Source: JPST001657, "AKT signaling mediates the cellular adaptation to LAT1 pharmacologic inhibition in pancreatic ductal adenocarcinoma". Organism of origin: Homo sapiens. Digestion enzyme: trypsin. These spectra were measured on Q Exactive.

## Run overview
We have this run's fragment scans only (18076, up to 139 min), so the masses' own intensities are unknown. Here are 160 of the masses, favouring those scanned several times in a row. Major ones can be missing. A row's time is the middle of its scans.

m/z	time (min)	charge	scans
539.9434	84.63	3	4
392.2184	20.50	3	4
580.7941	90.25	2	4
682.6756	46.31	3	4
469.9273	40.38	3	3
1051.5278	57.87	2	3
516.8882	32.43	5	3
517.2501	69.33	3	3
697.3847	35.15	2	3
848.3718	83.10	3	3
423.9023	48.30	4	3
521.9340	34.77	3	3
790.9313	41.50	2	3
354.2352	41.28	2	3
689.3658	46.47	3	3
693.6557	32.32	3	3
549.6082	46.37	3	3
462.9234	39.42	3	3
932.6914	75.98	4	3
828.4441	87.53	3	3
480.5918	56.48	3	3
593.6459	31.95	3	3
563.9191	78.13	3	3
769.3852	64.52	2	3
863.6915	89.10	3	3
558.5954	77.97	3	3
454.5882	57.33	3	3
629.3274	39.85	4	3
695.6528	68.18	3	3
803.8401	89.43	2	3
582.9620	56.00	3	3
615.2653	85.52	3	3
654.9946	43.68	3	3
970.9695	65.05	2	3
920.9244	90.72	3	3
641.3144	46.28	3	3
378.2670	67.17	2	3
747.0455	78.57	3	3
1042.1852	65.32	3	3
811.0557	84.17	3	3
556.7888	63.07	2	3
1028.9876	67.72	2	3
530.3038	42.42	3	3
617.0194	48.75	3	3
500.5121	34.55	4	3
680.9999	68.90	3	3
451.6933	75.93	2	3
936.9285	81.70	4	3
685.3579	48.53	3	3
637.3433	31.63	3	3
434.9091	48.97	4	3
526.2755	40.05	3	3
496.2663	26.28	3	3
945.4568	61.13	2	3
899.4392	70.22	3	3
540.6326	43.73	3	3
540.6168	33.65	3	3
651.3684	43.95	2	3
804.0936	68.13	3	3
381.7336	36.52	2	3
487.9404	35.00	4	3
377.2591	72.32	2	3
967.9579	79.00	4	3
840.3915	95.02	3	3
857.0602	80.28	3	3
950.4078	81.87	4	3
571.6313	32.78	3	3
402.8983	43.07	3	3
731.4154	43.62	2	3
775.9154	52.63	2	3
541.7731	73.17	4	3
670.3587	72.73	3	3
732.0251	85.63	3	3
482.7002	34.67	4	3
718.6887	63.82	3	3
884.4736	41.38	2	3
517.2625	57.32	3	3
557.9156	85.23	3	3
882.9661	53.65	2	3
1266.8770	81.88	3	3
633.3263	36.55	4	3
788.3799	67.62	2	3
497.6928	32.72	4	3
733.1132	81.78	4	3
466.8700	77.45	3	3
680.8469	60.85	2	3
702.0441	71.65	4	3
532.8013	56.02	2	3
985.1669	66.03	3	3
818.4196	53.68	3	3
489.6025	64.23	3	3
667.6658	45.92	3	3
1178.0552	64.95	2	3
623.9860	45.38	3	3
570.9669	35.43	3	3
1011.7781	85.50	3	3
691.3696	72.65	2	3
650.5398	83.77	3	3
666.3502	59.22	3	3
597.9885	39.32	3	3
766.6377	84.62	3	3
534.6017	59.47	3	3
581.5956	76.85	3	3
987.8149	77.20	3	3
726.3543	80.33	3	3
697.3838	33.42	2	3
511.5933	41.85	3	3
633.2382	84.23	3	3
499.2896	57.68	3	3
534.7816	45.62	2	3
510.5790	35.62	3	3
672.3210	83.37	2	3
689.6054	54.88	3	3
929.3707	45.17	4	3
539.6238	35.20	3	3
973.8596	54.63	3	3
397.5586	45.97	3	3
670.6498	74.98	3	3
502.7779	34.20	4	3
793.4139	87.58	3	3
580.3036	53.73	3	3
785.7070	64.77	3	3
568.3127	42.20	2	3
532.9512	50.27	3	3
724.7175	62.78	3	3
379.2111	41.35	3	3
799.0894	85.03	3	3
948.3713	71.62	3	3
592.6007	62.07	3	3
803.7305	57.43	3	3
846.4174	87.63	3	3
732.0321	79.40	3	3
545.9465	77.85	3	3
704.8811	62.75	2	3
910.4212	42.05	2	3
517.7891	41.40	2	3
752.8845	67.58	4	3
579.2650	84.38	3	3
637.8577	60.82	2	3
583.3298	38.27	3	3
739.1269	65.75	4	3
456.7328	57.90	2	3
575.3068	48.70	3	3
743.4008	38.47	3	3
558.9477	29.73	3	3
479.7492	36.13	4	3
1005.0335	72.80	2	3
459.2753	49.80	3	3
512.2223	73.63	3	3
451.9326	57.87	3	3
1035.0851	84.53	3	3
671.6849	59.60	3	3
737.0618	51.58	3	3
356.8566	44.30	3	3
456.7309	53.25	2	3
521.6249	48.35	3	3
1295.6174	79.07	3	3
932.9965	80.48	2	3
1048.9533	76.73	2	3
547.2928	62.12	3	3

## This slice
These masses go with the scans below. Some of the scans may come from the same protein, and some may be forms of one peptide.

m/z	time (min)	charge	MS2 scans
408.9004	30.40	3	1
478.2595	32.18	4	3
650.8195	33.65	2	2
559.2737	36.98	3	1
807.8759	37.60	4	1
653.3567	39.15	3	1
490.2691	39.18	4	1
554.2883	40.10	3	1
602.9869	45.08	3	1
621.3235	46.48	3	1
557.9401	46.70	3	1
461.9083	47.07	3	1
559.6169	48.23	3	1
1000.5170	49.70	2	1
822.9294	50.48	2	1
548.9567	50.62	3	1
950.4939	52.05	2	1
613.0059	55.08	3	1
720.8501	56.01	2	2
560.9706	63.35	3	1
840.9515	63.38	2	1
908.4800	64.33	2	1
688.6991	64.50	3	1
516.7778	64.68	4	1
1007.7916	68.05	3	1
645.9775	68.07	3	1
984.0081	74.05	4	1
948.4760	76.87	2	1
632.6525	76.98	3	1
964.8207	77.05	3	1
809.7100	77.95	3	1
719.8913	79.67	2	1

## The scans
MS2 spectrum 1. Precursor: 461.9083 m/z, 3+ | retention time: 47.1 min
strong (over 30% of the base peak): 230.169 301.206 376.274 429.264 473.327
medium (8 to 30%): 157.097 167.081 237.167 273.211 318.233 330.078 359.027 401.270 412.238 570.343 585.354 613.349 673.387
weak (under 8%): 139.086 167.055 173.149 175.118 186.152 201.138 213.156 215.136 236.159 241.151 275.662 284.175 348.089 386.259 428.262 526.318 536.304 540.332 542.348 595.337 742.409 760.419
Ranked matches:
- (tmt)-AQPSMS(ph)PK(tmt), 0.99
Protein: Cytoplasmic 60S subunit biogenesis factor ZNF622 (ZNF622, Q969S3)
Fragment ions:
- tag ion, 230.169
- y2 2+, 237.167
- a1, 273.211
- b1, 301.206
- y1, 376.274
- a2, 401.270
- b2-NH3, 412.238
- b2, 429.264
- y2, 473.327
- b3, 526.318
- y3-H3PO4, 542.348
- a4, 585.354
- b4-H2O, 595.337
- b4, 613.349
- y4-H3PO4, 673.387
- y5-H3PO4, 760.419

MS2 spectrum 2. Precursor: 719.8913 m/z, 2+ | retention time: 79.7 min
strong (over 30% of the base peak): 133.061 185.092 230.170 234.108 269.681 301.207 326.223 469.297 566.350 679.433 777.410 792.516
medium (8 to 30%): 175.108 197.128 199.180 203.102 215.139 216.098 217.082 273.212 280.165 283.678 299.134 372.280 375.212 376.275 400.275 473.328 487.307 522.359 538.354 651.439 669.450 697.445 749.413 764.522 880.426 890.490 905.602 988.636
Ranked matches:
- (tmt)-AVS(ph)PLLLTTTN, 0.99
Protein: Interferon-induced, double-stranded RNA-activated protein kinase (EIF2AK2, P19525)
Fragment ions:
- y1, 133.061
- internal-TT-CO, 175.108
- internal-TT-H2O, 185.092
- internal-LT-H2O, 197.128
- internal-TT, 203.102
- internal-LT, 215.139
- y2-H2O, 216.098
- y2-NH3, 217.082
- tag ion, 230.170
- y2, 234.108
- a1, 273.212
- b1, 301.207
- a2, 372.280
- b2, 400.275
- b3-H3PO4, 469.297
- b4-H3PO4, 566.350
- b5-H3PO4, 679.433
- a5, 749.413
- b5, 777.410
- b6-H3PO4, 792.516
- b6, 890.490
- b7-H3PO4, 905.602

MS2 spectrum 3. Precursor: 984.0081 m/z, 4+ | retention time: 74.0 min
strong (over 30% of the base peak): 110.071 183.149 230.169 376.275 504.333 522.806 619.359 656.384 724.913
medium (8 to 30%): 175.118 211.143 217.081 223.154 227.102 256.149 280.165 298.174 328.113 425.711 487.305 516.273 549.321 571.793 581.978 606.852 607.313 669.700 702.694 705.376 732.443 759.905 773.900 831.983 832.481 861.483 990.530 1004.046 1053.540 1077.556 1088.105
Ranked matches:
- (tmt)-K(tmt)SS(ph)VSDAPVHITASGEPVPISEESEELDQK(tmt), 0.35
- (tmt)-K(tmt)SSVS(ph)DAPVHITASGEPVPISEESEELDQK(tmt), 0.30
- (tmt)-K(tmt)S(ph)SVSDAPVHITASGEPVPISEESEELDQK(tmt), 0.25
Same sequence; the site is what is uncertain.
Protein: Chromodomain-helicase-DNA-binding protein 1 (CHD1, O14646)
Fragment ions (top candidate):
- imm(H), 110.071
- internal-PI-CO, 183.149
- internal-PI, 211.143
- internal-SE, 217.081
- internal-EP, 227.102
- tag ion, 230.169
- internal-PIS-H2O, 280.165
- internal-PIS, 298.174
- y1, 376.275
- y2-NH3, 487.305
- y2, 504.333
- b10 3+, 516.273
- b6-H3PO4 2+, 522.806
- b6 2+, 571.793
- b8-H3PO4 2+, 606.852
- b7 2+, 607.313
- y3, 619.359
- b9-H3PO4 2+, 656.384
- b9 2+, 705.376
- b10-H3PO4 2+, 724.913
- y4, 732.443
- b10 2+, 773.900
- b12-H3PO4 2+, 831.983
- b12-H3PO4 2+ isotope, 832.481
- y5, 861.483
- y6, 990.530
- b16-H3PO4 2+, 1004.046
- y7, 1077.556

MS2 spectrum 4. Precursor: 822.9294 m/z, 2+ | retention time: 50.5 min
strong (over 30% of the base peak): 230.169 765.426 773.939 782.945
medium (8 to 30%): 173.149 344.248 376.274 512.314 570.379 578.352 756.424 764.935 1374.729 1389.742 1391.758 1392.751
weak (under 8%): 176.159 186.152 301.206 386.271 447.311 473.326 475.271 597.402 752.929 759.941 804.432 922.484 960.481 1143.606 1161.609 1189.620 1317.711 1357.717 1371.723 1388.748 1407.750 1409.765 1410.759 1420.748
Ranked matches:
- (tmt)-RGS(ph)LSQEMAK(tmt), 0.95
Protein: Biorientation of chromosomes in cell division protein 1-like 1 (BOD1L1, Q8NFC6)
Fragment ions:
- tag ion, 230.169
- y1, 376.274
- b1, 386.271
- y2, 447.311
- b3-H3PO4, 512.314
- y3, 578.352
- precursor-H3PO4 2+, 773.939
- y6, 922.484
- y9-H3PO4, 1161.609

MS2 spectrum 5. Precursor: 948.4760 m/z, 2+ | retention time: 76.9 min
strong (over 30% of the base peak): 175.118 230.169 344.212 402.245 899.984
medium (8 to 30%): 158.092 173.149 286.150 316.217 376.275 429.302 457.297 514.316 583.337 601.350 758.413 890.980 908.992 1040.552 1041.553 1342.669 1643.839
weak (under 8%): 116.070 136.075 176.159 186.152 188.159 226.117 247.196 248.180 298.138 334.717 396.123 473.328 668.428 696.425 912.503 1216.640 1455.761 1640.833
Ranked matches:
- (tmt)-NLGSINT(ph)ELQDVQR, 0.75
- (tmt)-NLGS(ph)INTELQDVQR, 0.25
Same sequence; the site is what is uncertain.
Protein: Vesicle-trafficking protein SEC22b (SEC22B, O75396)
Fragment ions (top candidate):
- y1-NH3, 158.092
- y1, 175.118
- tag ion, 230.169
- y2-NH3, 286.150
- a1, 316.217
- b1, 344.212
- y3, 402.245
- a2, 429.302
- b2, 457.297
- b3, 514.316
- b4-H2O, 583.337
- b4, 601.350
- b5-H2O, 696.425
- y6, 758.413
- b8-H3PO4, 1040.552
- b8-H3PO4 isotope, 1041.553

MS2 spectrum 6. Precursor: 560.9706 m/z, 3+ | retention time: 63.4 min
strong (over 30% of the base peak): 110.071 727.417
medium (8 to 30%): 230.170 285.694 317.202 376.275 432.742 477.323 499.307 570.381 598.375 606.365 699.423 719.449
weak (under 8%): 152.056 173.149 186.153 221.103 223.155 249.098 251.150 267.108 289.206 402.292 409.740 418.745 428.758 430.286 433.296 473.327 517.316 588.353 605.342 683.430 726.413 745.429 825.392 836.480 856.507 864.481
Ranked matches:
- (tmt)-SLS(ph)VEHLETK(tmt), 0.99
Protein: Tyrosine-protein phosphatase non-receptor type 3 (PTPN3, P26045)
Fragment ions:
- imm(H), 110.071
- internal-HL-CO, 223.155
- tag ion, 230.170
- internal-EH-H2O, 249.098
- internal-HL, 251.150
- internal-EH, 267.108
- a1, 289.206
- b1, 317.202
- y1, 376.275
- a2, 402.292
- y5 2+, 428.758
- b2, 430.286
- b6-H3PO4 2+, 432.742
- y2, 477.323
- b3-H3PO4, 499.307
- y3-H2O, 588.353
- b4-H3PO4, 598.375
- y3, 606.365
- y4, 719.449
- b5-H3PO4, 727.417
- b5, 825.392
- y5, 856.507
- b6-H3PO4, 864.481

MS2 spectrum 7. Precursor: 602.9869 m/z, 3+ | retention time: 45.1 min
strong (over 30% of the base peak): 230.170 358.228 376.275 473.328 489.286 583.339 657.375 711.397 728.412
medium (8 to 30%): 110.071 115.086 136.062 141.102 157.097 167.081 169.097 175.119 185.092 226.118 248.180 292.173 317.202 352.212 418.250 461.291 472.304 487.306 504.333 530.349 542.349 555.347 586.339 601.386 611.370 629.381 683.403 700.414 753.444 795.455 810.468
Ranked matches:
- (tmt)-STAPAAPAPSSS(ph)PK(tmt), 0.90
- (tmt)-STAPAAPAPSS(ph)SPK(tmt), 0.05
Same sequence; the site is what is uncertain.
Protein: Zinc finger protein 592 (ZNF592, Q92610)
Fragment ions (top candidate):
- internal-AP-CO, 141.102
- internal-PS-CO, 157.097
- internal-PS-H2O, 167.081
- internal-AP, 169.097
- internal-PS, 185.092
- tag ion, 230.170
- b1, 317.202
- y1, 376.275
- b2, 418.250
- a3, 461.291
- y2, 473.328
- b3, 489.286
- y3-H3PO4, 542.349
- b4, 586.339
- y4-H3PO4, 629.381
- b5, 657.375
- a6, 700.414
- b6, 728.412

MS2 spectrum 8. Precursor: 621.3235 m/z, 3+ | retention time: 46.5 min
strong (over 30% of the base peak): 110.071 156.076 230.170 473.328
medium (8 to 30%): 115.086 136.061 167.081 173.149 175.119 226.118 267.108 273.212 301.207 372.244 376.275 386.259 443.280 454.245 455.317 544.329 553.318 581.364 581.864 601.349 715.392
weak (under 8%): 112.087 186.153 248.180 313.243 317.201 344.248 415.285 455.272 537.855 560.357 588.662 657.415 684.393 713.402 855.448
Ranked matches:
- (tmt)-AAATGNAS(ph)PGK(tmt)LEH, 0.99
Protein: Lysine-specific histone demethylase 2 (KDM1B, Q8NB78)
Fragment ions:
- imm(H), 110.071
- y1, 156.076
- tag ion, 230.170
- y2-H2O, 267.108
- a1, 273.212
- b1, 301.207
- a2, 344.248
- b2, 372.244
- a3, 415.285
- b3, 443.280
- y6 2+, 455.272
- b4, 544.329
- precursor-H3PO4 3+, 588.662
- b5, 601.349
- internal-GK(tmt)LE, 657.415
- b6, 715.392
- b8-H3PO4, 855.448

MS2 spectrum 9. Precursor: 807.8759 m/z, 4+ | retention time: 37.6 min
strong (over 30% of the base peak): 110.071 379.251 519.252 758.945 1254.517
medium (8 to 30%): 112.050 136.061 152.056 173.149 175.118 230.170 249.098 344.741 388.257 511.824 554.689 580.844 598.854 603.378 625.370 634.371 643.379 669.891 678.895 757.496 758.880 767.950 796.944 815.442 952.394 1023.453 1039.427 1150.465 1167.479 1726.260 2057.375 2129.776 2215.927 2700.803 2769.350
Ranked matches:
- (tmt)-TK(tmt)S(ph)PPASSAASADQHSQSGSSSDNTER, 0.85
- none of these, 0.15
Protein: YY1-associated factor 2 (YAF2, Q8IY57)
Fragment ions:
- imm(H), 110.071
- y1, 175.118
- tag ion, 230.170
- b2 2+, 344.741
- b3-H3PO4 2+, 379.251
- b6-H3PO4 2+, 511.824
- y4, 519.252
- b8-H3PO4 2+, 598.854
- b9-H3PO4 2+, 634.371
- b10-H3PO4 2+, 669.891
- b3-H3PO4, 757.496
- y9, 952.394
- y10, 1039.427
- y11-NH3, 1150.465
- y11, 1167.479
- y12, 1254.517

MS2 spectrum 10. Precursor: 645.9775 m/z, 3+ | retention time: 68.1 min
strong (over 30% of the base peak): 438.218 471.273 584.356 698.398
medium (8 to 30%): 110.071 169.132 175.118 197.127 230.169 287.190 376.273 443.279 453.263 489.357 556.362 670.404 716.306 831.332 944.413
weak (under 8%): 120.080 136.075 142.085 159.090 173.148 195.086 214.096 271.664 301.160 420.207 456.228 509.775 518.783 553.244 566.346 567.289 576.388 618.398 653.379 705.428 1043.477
Ranked matches:
- (tmt)-GPSLNPVLDYDHGS(ph)R, 0.99
Protein: Matrin-3 (MATR3, P43243)
Fragment ions:
- imm(H), 110.071
- imm(Y), 136.075
- internal-PV-CO, 169.132
- y1, 175.118
- internal-HG, 195.086
- internal-PV, 197.127
- tag ion, 230.169
- b1, 287.190
- y3-H3PO4, 301.160
- y4-H3PO4, 438.218
- a3, 443.279
- b3-H2O, 453.263
- b3, 471.273
- y5-H3PO4, 553.244
- a4, 556.362
- b4-H2O, 566.346
- b4, 584.356
- a5, 670.404
- b5, 698.398
- y6-H3PO4, 716.306
- y7-H3PO4, 831.332
- y8-H3PO4, 944.413
- y9-H3PO4, 1043.477

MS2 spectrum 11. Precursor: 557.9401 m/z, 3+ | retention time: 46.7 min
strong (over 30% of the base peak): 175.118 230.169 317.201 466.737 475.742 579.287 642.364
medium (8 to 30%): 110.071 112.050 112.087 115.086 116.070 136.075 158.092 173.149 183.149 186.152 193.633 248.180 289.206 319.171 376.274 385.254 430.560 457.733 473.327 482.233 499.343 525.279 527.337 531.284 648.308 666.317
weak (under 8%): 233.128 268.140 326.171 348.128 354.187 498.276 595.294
Ranked matches:
- (tmt)-SPLDQRS(ph)PYGSR, 0.99
Protein: Chromodomain-helicase-DNA-binding protein 1 (CHD1, O14646)
Fragment ions:
- imm(R-NH3), 112.087
- imm(Y), 136.075
- y1-NH3, 158.092
- y1, 175.118
- tag ion, 230.169
- a1, 289.206
- b1, 317.201
- y3, 319.171
- internal-PLD, 326.171
- y8-H3PO4 2+, 466.737
- y4, 482.233
- b7-H3PO4 2+, 498.276
- a3, 499.343
- precursor-H3PO4 3+, 525.279
- b3, 527.337
- y5, 579.287
- b4, 642.364
- y6-H3PO4, 648.308

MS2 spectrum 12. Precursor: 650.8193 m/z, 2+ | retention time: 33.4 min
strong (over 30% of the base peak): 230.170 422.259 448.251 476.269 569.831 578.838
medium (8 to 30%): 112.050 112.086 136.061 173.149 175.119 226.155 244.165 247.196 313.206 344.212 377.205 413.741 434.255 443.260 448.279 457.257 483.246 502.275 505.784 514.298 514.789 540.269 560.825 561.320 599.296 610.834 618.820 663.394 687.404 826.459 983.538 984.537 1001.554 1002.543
Ranked matches: no confident match

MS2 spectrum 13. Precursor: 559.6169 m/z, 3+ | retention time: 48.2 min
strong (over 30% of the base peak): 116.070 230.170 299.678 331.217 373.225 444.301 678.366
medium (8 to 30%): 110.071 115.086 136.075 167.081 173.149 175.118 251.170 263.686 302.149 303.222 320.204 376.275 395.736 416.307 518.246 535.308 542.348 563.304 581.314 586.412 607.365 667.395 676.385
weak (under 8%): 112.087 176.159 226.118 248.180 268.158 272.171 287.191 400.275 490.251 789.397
Ranked matches:
- (tmt)-ITYTNPYPS(ph)RR, 0.30
- none of these, 0.70
Protein: Nephrocystin-4 (NPHP4, O75161), if the peptide is right
Fragment ions:
- imm(R-NH3), 112.087
- imm(Y), 136.075
- y1, 175.118
- tag ion, 230.170
- y2, 331.217
- a2, 416.307
- b2, 444.301
- b3, 607.365

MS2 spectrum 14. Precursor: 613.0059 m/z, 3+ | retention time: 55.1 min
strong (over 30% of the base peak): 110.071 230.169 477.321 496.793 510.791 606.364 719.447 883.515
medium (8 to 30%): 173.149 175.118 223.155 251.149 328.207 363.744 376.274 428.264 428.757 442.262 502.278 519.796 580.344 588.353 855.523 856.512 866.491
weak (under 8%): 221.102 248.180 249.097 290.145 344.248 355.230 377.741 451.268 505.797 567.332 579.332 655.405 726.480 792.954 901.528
Against scan 6, the neutral mass is about 156.11 Da heavier. The peaks in common include that scan's y1, y2, y3, y4, y5 and y5 2+.
Ranked matches:
- (tmt)-RSLS(ph)VEHLETK(tmt), 0.60
- (tmt)-RS(ph)LSVEHLETK(tmt), 0.40
Same sequence; the site is what is uncertain.
Protein: Tyrosine-protein phosphatase non-receptor type 3 (PTPN3, P26045)
Fragment ions (top candidate):
- imm(H), 110.071
- internal-HL-CO, 223.155
- tag ion, 230.169
- internal-HL, 251.149
- b4-H3PO4 2+, 328.207
- y1, 376.274
- b5-H3PO4 2+, 377.741
- y5 2+, 428.757
- b6-H3PO4 2+, 442.262
- y2, 477.321
- b7-H3PO4 2+, 510.791
- b8-H3PO4 2+, 567.332
- precursor-H3PO4 3+, 580.344
- y3-H2O, 588.353
- y3, 606.364
- b4-H3PO4, 655.405
- y4, 719.447
- y5, 856.512
- b6-H3PO4, 883.515

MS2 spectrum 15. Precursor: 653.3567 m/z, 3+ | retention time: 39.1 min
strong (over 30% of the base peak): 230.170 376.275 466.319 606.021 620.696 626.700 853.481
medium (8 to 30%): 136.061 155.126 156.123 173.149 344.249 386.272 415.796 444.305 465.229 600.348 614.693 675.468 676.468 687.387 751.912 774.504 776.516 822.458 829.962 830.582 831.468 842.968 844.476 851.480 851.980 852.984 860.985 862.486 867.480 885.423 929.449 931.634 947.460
Ranked matches:
- (tmt)-RTS(ph)EEDTPK(tmt)K(tmt), 0.75
- (tmt)-RT(ph)SEEDTPK(tmt)K(tmt), 0.20
Same sequence; the site is what is uncertain.
Protein: Inhibitor of growth protein 5 (ING5, Q8WYH8)
Fragment ions (top candidate):
- tag ion, 230.170
- y1, 376.275
- b1, 386.272
- y3 2+, 415.796
- b6-H3PO4 2+, 465.229
- y4 2+, 466.319
- precursor-H3PO4 3+, 620.696
- y8-H3PO4 2+, 687.387
- y3, 830.582
- b6-H3PO4, 929.449
- y4, 931.634

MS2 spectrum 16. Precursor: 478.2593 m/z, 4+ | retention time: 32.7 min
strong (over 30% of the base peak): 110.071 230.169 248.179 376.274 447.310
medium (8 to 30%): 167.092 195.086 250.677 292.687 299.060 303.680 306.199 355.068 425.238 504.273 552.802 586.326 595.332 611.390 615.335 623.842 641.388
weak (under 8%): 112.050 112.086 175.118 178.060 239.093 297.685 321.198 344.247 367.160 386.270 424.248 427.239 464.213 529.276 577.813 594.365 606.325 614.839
Ranked matches:
- (tmt)-RRS(ph)PPPGPDGHAK(tmt), 0.99
Protein: tRNA (guanine-N(7)-)-methyltransferase non-catalytic subunit WDR4 (WDR4, P57081)
Fragment ions:
- imm(H), 110.071
- imm(R-NH3), 112.086
- internal-GH-CO, 167.092
- internal-GH, 195.086
- tag ion, 230.169
- y3 2+, 292.687
- b3-H3PO4 2+, 306.199
- y4 2+, 321.198
- internal-PGPD, 367.160
- y1, 376.274
- b1, 386.270
- y6 2+, 427.239
- y2, 447.310
- internal-PPGPD, 464.213
- y8 2+, 504.273
- b7 2+, 529.276
- y9 2+, 552.802
- b9-H3PO4 2+, 586.326
- b3-H3PO4, 611.390
- b10-H3PO4 2+, 614.839
- b10-H3PO4 2+ isotope, 615.335
- y4, 641.388

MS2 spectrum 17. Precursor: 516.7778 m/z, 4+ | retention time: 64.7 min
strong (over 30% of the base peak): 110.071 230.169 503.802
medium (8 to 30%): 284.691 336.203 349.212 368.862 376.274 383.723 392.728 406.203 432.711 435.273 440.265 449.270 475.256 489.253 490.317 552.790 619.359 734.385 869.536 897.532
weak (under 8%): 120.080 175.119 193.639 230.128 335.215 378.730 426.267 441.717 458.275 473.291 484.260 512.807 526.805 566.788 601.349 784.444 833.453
Ranked matches:
- (tmt)-RLS(ph)ESLHVVDENK(tmt), 0.98
Protein: Biorientation of chromosomes in cell division protein 1-like 1 (BOD1L1, Q8NFC6)
Fragment ions:
- imm(H), 110.071
- b1 2+, 193.639
- tag ion, 230.169
- b3-H3PO4 2+, 284.691
- internal-HVV, 336.203
- b4-H3PO4 2+, 349.212
- y1, 376.274
- b5-H3PO4 2+, 392.728
- b5-H2O 2+, 432.711
- b5 2+, 441.717
- b6-H3PO4 2+, 449.270
- y2-NH3, 473.291
- b6-H2O 2+, 489.253
- y2, 490.317
- b7 2+, 566.788
- y3-H2O, 601.349
- y3, 619.359
- y4, 734.385
- b5-H3PO4, 784.444
- y5, 833.453
- b6-H3PO4, 897.532

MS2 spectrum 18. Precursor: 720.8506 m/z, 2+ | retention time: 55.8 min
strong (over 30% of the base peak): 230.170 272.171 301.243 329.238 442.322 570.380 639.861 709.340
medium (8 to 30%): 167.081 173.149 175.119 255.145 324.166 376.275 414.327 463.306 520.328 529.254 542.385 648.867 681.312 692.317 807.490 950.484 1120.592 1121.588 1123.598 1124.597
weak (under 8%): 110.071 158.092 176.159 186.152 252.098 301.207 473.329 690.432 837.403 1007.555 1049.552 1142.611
Ranked matches:
- (tmt)-VIQPM(ox)GMS(ph)PR, 0.95
Protein: Chaperone Ric-8A (RIC8A, Q9NPQ8)
Fragment ions:
- y1-NH3, 158.092
- y1, 175.119
- tag ion, 230.170
- y2-NH3, 255.145
- y2, 272.171
- a1, 301.243
- b1, 329.238
- a2, 414.327
- b2, 442.322
- y5-H3PO4, 529.254
- a3, 542.385
- b3, 570.380
- b6-CH4SO, 807.490

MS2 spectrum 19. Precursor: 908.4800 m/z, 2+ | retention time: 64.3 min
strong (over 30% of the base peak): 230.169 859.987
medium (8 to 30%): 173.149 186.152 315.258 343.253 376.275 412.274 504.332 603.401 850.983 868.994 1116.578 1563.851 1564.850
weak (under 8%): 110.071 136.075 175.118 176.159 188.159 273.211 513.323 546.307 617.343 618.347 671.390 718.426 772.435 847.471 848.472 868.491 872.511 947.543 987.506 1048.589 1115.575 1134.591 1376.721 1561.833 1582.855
Ranked matches:
- (tmt)-LS(ph)TGTTVEDVQK(tmt), 0.80
- (tmt)-LST(ph)GTTVEDVQK(tmt), 0.05
- (tmt)-LSTGT(ph)TVEDVQK(tmt), 0.05
Same sequence; the site is what is uncertain.
Protein: Pleckstrin homology-like domain family B member 2 (PHLDB2, Q86SQ0)
Fragment ions (top candidate):
- tag ion, 230.169
- a1, 315.258
- b1, 343.253
- y1, 376.275
- b2-H3PO4, 412.274
- y2, 504.332
- b3-H3PO4, 513.323
- y3, 603.401
- b5-H3PO4, 671.390
- y4, 718.426
- b6-H3PO4, 772.435
- y5, 847.471
- b9-H3PO4, 1115.575
- b9-H3PO4 isotope, 1116.578

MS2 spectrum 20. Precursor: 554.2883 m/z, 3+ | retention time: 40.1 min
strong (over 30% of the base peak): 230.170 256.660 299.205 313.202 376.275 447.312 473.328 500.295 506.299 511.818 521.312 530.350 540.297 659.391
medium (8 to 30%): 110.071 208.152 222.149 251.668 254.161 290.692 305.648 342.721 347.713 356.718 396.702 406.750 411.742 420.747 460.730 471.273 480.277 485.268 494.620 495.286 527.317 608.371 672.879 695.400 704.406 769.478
Ranked matches:
- (tmt)-RGS(ph)LSQEM(ox)AK(tmt), 0.99
Protein: Biorientation of chromosomes in cell division protein 1-like 1 (BOD1L1, Q8NFC6)
Fragment ions:
- b2 2+, 222.149
- tag ion, 230.170
- b3-H3PO4 2+, 256.660
- b3 2+, 305.648
- b4-H3PO4 2+, 313.202
- b5-H3PO4 2+, 356.718
- y1, 376.275
- b5-H2O 2+, 396.702
- b6-H3PO4 2+, 420.747
- y2, 447.312
- b6-H2O 2+, 460.730
- b7-H3PO4 2+, 485.268
- y3-CH4SO, 530.350
- y4-CH4SO, 659.391

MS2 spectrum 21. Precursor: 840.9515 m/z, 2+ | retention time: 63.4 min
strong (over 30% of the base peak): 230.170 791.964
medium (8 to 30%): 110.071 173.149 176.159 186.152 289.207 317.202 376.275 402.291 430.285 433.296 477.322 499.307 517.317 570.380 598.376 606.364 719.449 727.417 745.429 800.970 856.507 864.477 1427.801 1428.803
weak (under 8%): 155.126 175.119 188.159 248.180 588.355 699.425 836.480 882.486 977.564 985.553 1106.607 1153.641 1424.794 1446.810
The same neutral mass as scan 6, at another charge and at about the same time. Recurring here: scan 6's b1, b2, y1, y2, y3, y4 and y5.
Ranked matches:
- (tmt)-SLS(ph)VEHLETK(tmt), 0.99
Protein: Tyrosine-protein phosphatase non-receptor type 3 (PTPN3, P26045)
Fragment ions:
- imm(H), 110.071
- tag ion, 230.170
- a1, 289.207
- b1, 317.202
- y1, 376.275
- a2, 402.291
- b2, 430.285
- y2, 477.322
- b3-H3PO4, 499.307
- y3-H2O, 588.355
- b4-H3PO4, 598.376
- y3, 606.364
- y4, 719.449
- b5-H3PO4, 727.417
- precursor-H3PO4 2+, 791.964
- y5, 856.507
- b6-H3PO4, 864.477
- b7-H3PO4, 977.564
- y6, 985.553
- b8-H3PO4, 1106.607
- y8-H3PO4, 1153.641

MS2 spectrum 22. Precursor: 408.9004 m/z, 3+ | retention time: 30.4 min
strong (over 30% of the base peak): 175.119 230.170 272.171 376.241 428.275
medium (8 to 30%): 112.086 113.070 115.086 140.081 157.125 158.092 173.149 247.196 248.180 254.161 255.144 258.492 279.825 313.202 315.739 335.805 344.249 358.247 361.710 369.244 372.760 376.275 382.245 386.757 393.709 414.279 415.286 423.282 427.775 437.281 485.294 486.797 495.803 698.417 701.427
Ranked matches:
- (tmt)-K(tmt)AGGT(ph)PR, 0.98
Protein: Histone H1.2 (H1-2, P16403)
Fragment ions:
- imm(R-NH3), 112.086
- y1-NH3, 158.092
- y1, 175.119
- tag ion, 230.170
- y2-H2O, 254.161
- y2-NH3, 255.144
- y2, 272.171
- b3 2+, 358.247
- precursor-H3PO4 3+, 376.241
- b4 2+, 386.757
- b5-H3PO4 2+, 428.275

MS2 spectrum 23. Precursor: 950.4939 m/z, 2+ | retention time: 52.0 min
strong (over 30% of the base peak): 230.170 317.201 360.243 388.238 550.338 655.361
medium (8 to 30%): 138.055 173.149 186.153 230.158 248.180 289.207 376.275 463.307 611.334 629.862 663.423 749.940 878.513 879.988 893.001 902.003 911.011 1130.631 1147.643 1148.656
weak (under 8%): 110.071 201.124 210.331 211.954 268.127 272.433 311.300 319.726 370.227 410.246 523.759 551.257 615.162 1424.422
Ranked matches:
- (tmt)-SAPTS(ph)PTATNISSK(tmt), 0.80
- (tmt)-SAPT(ph)SPTATNISSK(tmt), 0.20
Same sequence; the site is what is uncertain.
Protein: Inactive tyrosine-protein kinase PEAK1 (PEAK1, Q9H792)
Fragment ions (top candidate):
- internal-IS, 201.124
- tag ion, 230.170
- a1, 289.207
- b1, 317.201
- a2, 360.243
- b2-H2O, 370.227
- y1, 376.275
- b2, 388.238
- y2, 463.307
- y3, 550.338
- b5-H3PO4, 655.361
- y4, 663.423
- y6, 878.513
- y9-NH3, 1130.631
- y9, 1147.643

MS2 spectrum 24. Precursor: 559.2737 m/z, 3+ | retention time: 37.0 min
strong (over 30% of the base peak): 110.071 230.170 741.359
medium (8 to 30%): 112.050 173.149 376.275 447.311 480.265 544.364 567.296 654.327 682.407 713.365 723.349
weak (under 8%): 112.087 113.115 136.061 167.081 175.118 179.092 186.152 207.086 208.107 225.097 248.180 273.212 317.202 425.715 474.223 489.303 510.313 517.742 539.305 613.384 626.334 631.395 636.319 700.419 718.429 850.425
Ranked matches:
- (tmt)-SYSSSHS(ph)SPAK(tmt), 0.60
- (tmt)-SYSSS(ph)HSSPAK(tmt), 0.20
- (tmt)-SYSSSHSS(ph)PAK(tmt), 0.10
- (tmt)-SYSS(ph)SHSSPAK(tmt), 0.05
Same sequence; the site is what is uncertain.
Protein: Inactive tyrosine-protein kinase PEAK1 (PEAK1, Q9H792)
Fragment ions (top candidate):
- imm(H), 110.071
- internal-SH-H2O, 207.086
- internal-SH, 225.097
- tag ion, 230.170
- b1, 317.202
- y1, 376.275
- y2, 447.311
- b7-H3PO4 2+, 474.223
- b2, 480.265
- b8-H3PO4 2+, 517.742
- a3, 539.305
- y3, 544.364
- b3, 567.296
- y4-H2O, 613.384
- a4, 626.334
- y4, 631.395
- b4-H2O, 636.319
- b4, 654.327
- y5-H3PO4, 700.419
- a5, 713.365
- b5-H2O, 723.349
- b5, 741.359

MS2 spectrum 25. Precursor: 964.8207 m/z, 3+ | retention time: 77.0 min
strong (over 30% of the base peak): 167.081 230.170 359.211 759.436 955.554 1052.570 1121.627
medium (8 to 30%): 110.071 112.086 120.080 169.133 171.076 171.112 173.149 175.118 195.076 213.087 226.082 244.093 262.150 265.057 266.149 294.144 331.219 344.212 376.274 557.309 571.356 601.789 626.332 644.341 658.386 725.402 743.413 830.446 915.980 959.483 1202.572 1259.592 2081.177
Ranked matches:
- (tmt)-EPTSVSENEGISTIPS(ph)PVTSPVLSR, 0.98
Protein: Phospholipase DDHD1 (DDHD1, Q8NEL9)
Fragment ions:
- imm(R-NH3), 112.086
- internal-GI, 171.112
- y1, 175.118
- internal-EN-H2O, 226.082
- tag ion, 230.170
- internal-EN, 244.093
- y2, 262.150
- internal-PS(ph), 265.057
- a1, 331.219
- b1, 359.211
- b3, 557.309
- y5, 571.356
- y11-NH3 2+, 601.789
- b4-H2O, 626.332
- b4, 644.341
- y6, 658.386
- b5-H2O, 725.402
- b5, 743.413
- y7, 759.436
- b6, 830.446
- y9, 955.554
- b7, 959.483
- y11-H3PO4, 1121.627
- b9, 1202.572
- b10, 1259.592

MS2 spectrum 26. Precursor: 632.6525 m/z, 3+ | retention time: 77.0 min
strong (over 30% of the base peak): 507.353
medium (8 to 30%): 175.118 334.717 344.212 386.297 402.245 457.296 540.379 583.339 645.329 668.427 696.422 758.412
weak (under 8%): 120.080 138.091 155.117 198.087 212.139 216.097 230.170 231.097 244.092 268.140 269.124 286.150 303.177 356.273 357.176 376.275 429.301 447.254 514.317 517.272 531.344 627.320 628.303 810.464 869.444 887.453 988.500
Ranked matches:
- (tmt)-NLGS(ph)INTELQDVQR, 0.99
Protein: Vesicle-trafficking protein SEC22b (SEC22B, O75396)
Fragment ions:
- y1, 175.118
- tag ion, 230.170
- y2-NH3, 286.150
- y2, 303.177
- b1, 344.212
- internal-LQD, 357.176
- y3, 402.245
- a2, 429.301
- b2, 457.296
- b3, 514.317
- y4, 517.272
- b4-H3PO4, 583.339
- y5-H2O, 627.320
- y5-NH3, 628.303
- y5, 645.329
- b5-H3PO4, 696.422
- y6, 758.412
- b6-H3PO4, 810.464
- y7-H2O, 869.444
- y7, 887.453
- y8, 988.500

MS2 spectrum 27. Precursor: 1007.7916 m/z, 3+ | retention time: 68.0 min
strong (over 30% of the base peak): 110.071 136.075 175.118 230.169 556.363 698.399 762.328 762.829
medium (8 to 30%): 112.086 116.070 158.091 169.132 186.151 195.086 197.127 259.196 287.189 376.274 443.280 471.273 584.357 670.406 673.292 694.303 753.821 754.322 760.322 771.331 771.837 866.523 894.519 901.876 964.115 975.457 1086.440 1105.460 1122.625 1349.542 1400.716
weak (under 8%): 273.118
Against scan 10, this peptide measures about 1085.44 Da heavier. Recurring here: scan 10's b1, b3, b4, b5 and y1.
Ranked matches:
- (tmt)-GPSLNPVLDYDHGSRS(ph)QESGYYDR, 0.65
- (tmt)-GPSLNPVLDYDHGS(ph)RSQESGYYDR, 0.20
- none of these, 0.15
Same sequence; the site is what is uncertain.
Protein: Matrin-3 (MATR3, P43243)
Fragment ions (top candidate):
- imm(H), 110.071
- imm(R-NH3), 112.086
- imm(Y), 136.075
- y1-NH3, 158.091
- internal-PV-CO, 169.132
- y1, 175.118
- internal-HG, 195.086
- internal-PV, 197.127
- tag ion, 230.169
- a1, 259.196
- y2-NH3, 273.118
- b1, 287.189
- a3, 443.280
- b3, 471.273
- a4, 556.363
- b4, 584.357
- a5, 670.406
- y5, 673.292
- b5, 698.399
- y6, 760.322
- y13-H3PO4 2+, 762.328
- y13-H3PO4 2+ isotope, 762.829
- a7, 866.523
- b7, 894.519
- y9-H3PO4, 1086.440
- b9, 1122.625
- b11, 1400.716

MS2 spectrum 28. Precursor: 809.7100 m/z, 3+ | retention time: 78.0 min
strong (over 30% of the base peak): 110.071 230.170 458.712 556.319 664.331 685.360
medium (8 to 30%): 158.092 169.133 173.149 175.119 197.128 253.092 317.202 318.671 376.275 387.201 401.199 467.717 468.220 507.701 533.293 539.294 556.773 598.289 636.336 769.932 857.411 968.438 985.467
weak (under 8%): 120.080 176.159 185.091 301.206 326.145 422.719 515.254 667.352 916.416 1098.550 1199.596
Ranked matches:
- (tmt)-SFS(ph)MHDLTTIQGDEPVGQR, 0.95
Protein: Receptor expression-enhancing protein 3 (REEP3, Q6NUK4)
Fragment ions:
- imm(H), 110.071
- imm(F), 120.080
- y1-NH3, 158.092
- internal-PV-CO, 169.133
- y1, 175.119
- internal-PV, 197.128
- tag ion, 230.170
- internal-HD, 253.092
- b1, 317.202
- b5-H3PO4 2+, 401.199
- b6-H3PO4 2+, 458.712
- b6 2+, 507.701
- b7-H3PO4 2+, 515.254
- b3-H3PO4, 533.293
- y5-NH3, 539.294
- y5, 556.319
- b4-H3PO4, 664.331
- y6-H2O, 667.352
- y6, 685.360
- y8, 857.411
- b6-H3PO4, 916.416
- y9-NH3, 968.438
- y9, 985.467
- y10, 1098.550
- y11, 1199.596

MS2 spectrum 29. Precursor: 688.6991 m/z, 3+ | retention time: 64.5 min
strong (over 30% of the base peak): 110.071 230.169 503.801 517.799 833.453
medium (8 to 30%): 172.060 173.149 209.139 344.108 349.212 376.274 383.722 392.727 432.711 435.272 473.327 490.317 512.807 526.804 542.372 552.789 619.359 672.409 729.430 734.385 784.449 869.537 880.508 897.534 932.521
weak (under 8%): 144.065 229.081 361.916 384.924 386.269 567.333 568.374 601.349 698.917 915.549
The same neutral mass as scan 17, in a different charge state and at about the same time. Recurring here: that scan's y1, y2, y3, y4 and y5.
Ranked matches:
- (tmt)-RLS(ph)ESLHVVDENK(tmt), 0.90
- (tmt)-RLSES(ph)LHVVDENK(tmt), 0.05
Same sequence; the site is what is uncertain.
Protein: Biorientation of chromosomes in cell division protein 1-like 1 (BOD1L1, Q8NFC6)
Fragment ions (top candidate):
- imm(H), 110.071
- tag ion, 230.169
- b4-H3PO4 2+, 349.212
- y1, 376.274
- b1, 386.269
- b5-H3PO4 2+, 392.727
- b5-H2O 2+, 432.711
- y2, 490.317
- b7-H3PO4 2+, 517.799
- b8-H3PO4 2+, 567.333
- b3-H3PO4, 568.374
- y3-H2O, 601.349
- y3, 619.359
- y4, 734.385
- b5-H3PO4, 784.449
- y5, 833.453
- b6-H3PO4, 897.534
- y6, 932.521

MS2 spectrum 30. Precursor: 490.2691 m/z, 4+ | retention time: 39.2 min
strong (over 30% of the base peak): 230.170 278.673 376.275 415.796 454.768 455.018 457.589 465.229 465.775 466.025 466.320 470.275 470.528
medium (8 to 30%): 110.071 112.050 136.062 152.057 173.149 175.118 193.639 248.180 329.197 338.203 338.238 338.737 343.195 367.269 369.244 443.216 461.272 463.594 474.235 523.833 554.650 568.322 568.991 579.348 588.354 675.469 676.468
Ranked matches:
- (tmt)-RTS(ph)EEDTPK(tmt)K(tmt), 0.85
- (tmt)-RT(ph)SEEDTPK(tmt)K(tmt), 0.15
Same sequence; the site is what is uncertain.
Protein: Inhibitor of growth protein 5 (ING5, Q8WYH8)
Fragment ions (top candidate):
- b1 2+, 193.639
- tag ion, 230.170
- b3-H3PO4 2+, 278.673
- b4-H3PO4 2+, 343.195
- y2 2+, 367.269
- y1, 376.275
- y3 2+, 415.796
- b6-H3PO4 2+, 465.229
- precursor-H3PO4 4+, 465.775
- precursor-H3PO4 4+ isotope, 466.025
- y4 2+, 466.320
- y5 2+, 523.833
- y6-H2O 2+, 579.348
- y6 2+, 588.354

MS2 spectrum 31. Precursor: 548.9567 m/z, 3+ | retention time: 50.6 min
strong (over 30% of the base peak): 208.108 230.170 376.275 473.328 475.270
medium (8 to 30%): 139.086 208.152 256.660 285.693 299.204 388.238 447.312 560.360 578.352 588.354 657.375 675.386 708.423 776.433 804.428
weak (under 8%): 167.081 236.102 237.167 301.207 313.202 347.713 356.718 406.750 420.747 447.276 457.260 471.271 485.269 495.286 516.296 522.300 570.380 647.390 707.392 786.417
Same neutral mass as scan 4, in a different charge state and at about the same time. Shared peaks include that scan's y1, y2 and y3.
Ranked matches:
- (tmt)-RGS(ph)LSQEMAK(tmt), 0.98
Protein: Biorientation of chromosomes in cell division protein 1-like 1 (BOD1L1, Q8NFC6)
Fragment ions:
- tag ion, 230.170
- b3-H3PO4 2+, 256.660
- b4-H3PO4 2+, 313.202
- b5-H3PO4 2+, 356.718
- y1, 376.275
- b6-H3PO4 2+, 420.747
- y2, 447.312
- b7-H3PO4 2+, 485.269
- precursor-H3PO4 3+, 516.296
- y3, 578.352
- y4, 707.392

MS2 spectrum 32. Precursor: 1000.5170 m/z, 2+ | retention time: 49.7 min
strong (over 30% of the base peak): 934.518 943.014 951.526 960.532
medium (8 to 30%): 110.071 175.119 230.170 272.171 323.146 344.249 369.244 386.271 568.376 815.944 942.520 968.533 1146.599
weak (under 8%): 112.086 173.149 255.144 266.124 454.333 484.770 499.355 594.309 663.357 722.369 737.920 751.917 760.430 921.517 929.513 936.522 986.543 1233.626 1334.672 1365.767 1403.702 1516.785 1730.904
Ranked matches:
- (tmt)-RLS(ph)TSPDVIQGHQPR, 0.90
Protein: Ubiquitin-conjugating enzyme E2 J1 (UBE2J1, Q9Y385)
Fragment ions:
- imm(H), 110.071
- imm(R-NH3), 112.086
- y1, 175.119
- tag ion, 230.170
- y2-NH3, 255.144
- internal-HQ, 266.124
- y2, 272.171
- internal-QGH, 323.146
- b1, 386.271
- b7-H3PO4 2+, 484.770
- b2, 499.355
- b3-H3PO4, 568.376
- y5, 594.309
- y6, 722.369
- b12-H3PO4 2+, 751.917
- b13-H3PO4 2+, 815.944
- y8, 934.518
- precursor-H3PO4 2+, 951.526
- b7-H3PO4, 968.533
- y10, 1146.599
- y11, 1233.626
- y12, 1334.672
- b11-H3PO4, 1365.767
- y13-H3PO4, 1403.702
- y14-H3PO4, 1516.785

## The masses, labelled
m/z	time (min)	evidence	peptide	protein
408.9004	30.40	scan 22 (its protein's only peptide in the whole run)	(tmt)-K(tmt)AGGT(ph)PR	H1-2 (rests on one peptide)
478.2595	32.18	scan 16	(tmt)-RRS(ph)PPPGPDGHAK(tmt)	WDR4
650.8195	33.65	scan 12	unassigned	-
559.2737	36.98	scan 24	(tmt)-SYSSSHS(ph)SPAK(tmt) (site uncertain)	PEAK1
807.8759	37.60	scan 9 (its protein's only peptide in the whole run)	(tmt)-TK(tmt)S(ph)PPASSAASADQHSQSGSSSDNTER	YAF2 (rests on one peptide)
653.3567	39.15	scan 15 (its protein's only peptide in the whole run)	(tmt)-RTS(ph)EEDTPK(tmt)K(tmt) (site uncertain)	ING5 (rests on one peptide)
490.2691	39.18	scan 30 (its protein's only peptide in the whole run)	(tmt)-RTS(ph)EEDTPK(tmt)K(tmt) (site uncertain)	ING5 (rests on one peptide)
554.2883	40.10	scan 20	(tmt)-RGS(ph)LSQEM(ox)AK(tmt)	BOD1L1
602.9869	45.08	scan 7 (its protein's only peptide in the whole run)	(tmt)-STAPAAPAPSSS(ph)PK(tmt) (site uncertain)	ZNF592 (rests on one peptide)
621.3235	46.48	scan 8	(tmt)-AAATGNAS(ph)PGK(tmt)LEH	KDM1B
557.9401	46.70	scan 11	(tmt)-SPLDQRS(ph)PYGSR	CHD1
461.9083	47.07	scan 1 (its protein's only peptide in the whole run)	(tmt)-AQPSMS(ph)PK(tmt)	ZNF622 (rests on one peptide)
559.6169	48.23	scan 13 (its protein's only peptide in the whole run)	(tmt)-ITYTNPYPS(ph)RR (only a guess)	NPHP4, if the peptide is right (rests on one peptide)
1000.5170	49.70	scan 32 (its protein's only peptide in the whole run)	(tmt)-RLS(ph)TSPDVIQGHQPR	UBE2J1 (rests on one peptide)
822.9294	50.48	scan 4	(tmt)-RGS(ph)LSQEMAK(tmt)	BOD1L1
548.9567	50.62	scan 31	(tmt)-RGS(ph)LSQEMAK(tmt)	BOD1L1
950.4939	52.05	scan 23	(tmt)-SAPTS(ph)PTATNISSK(tmt) (site uncertain)	PEAK1
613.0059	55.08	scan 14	(tmt)-RSLS(ph)VEHLETK(tmt) (site uncertain)	PTPN3
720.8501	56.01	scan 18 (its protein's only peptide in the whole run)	(tmt)-VIQPM(ox)GMS(ph)PR	RIC8A (rests on one peptide)
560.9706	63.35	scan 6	(tmt)-SLS(ph)VEHLETK(tmt)	PTPN3
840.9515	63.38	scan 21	(tmt)-SLS(ph)VEHLETK(tmt)	PTPN3
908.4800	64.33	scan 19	(tmt)-LS(ph)TGTTVEDVQK(tmt) (site uncertain)	PHLDB2
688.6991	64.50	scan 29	(tmt)-RLS(ph)ESLHVVDENK(tmt) (site uncertain)	BOD1L1
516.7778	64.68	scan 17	(tmt)-RLS(ph)ESLHVVDENK(tmt)	BOD1L1
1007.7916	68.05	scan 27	(tmt)-GPSLNPVLDYDHGSRS(ph)QESGYYDR (site uncertain)	MATR3
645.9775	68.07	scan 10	(tmt)-GPSLNPVLDYDHGS(ph)R	MATR3
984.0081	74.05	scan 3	(tmt)-K(tmt)SS(ph)VSDAPVHITASGEPVPISEESEELDQK(tmt) (site uncertain)	CHD1
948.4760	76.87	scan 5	(tmt)-NLGSINT(ph)ELQDVQR (site uncertain)	SEC22B
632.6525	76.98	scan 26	(tmt)-NLGS(ph)INTELQDVQR	SEC22B
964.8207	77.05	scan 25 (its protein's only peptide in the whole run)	(tmt)-EPTSVSENEGISTIPS(ph)PVTSPVLSR	DDHD1 (rests on one peptide)
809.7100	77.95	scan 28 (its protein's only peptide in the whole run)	(tmt)-SFS(ph)MHDLTTIQGDEPVGQR	REEP3 (rests on one peptide)
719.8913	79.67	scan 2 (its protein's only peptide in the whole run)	(tmt)-AVS(ph)PLLLTTTN	EIF2AK2 (rests on one peptide)

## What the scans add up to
- Scans 3 and 11: 2 peptides of Chromodomain-helicase-DNA-binding protein 1 (CHD1, O14646). These scans cover residues 1383-1412 and 1677-1688 of its 1710 residues.
- Scans 4, 17, 20, 29 and 31: 2 peptides of Biorientation of chromosomes in cell division protein 1-like 1 (BOD1L1, Q8NFC6). These scans cover residues 633-645 and 1075-1084 of its 3051 residues.
- Scans 6, 14 and 21: 2 peptides of Tyrosine-protein phosphatase non-receptor type 3 (PTPN3, P26045). These scans cover residues 356-366 of its 913 residues.
- Scans 10 and 27: 2 peptides of Matrin-3 (MATR3, P43243). These scans cover residues 193-216 of its 847 residues.
- Scans 23 and 24: 2 peptides of Inactive tyrosine-protein kinase PEAK1 (PEAK1, Q9H792). These scans cover residues 568-581 and 723-733 of its 1746 residues.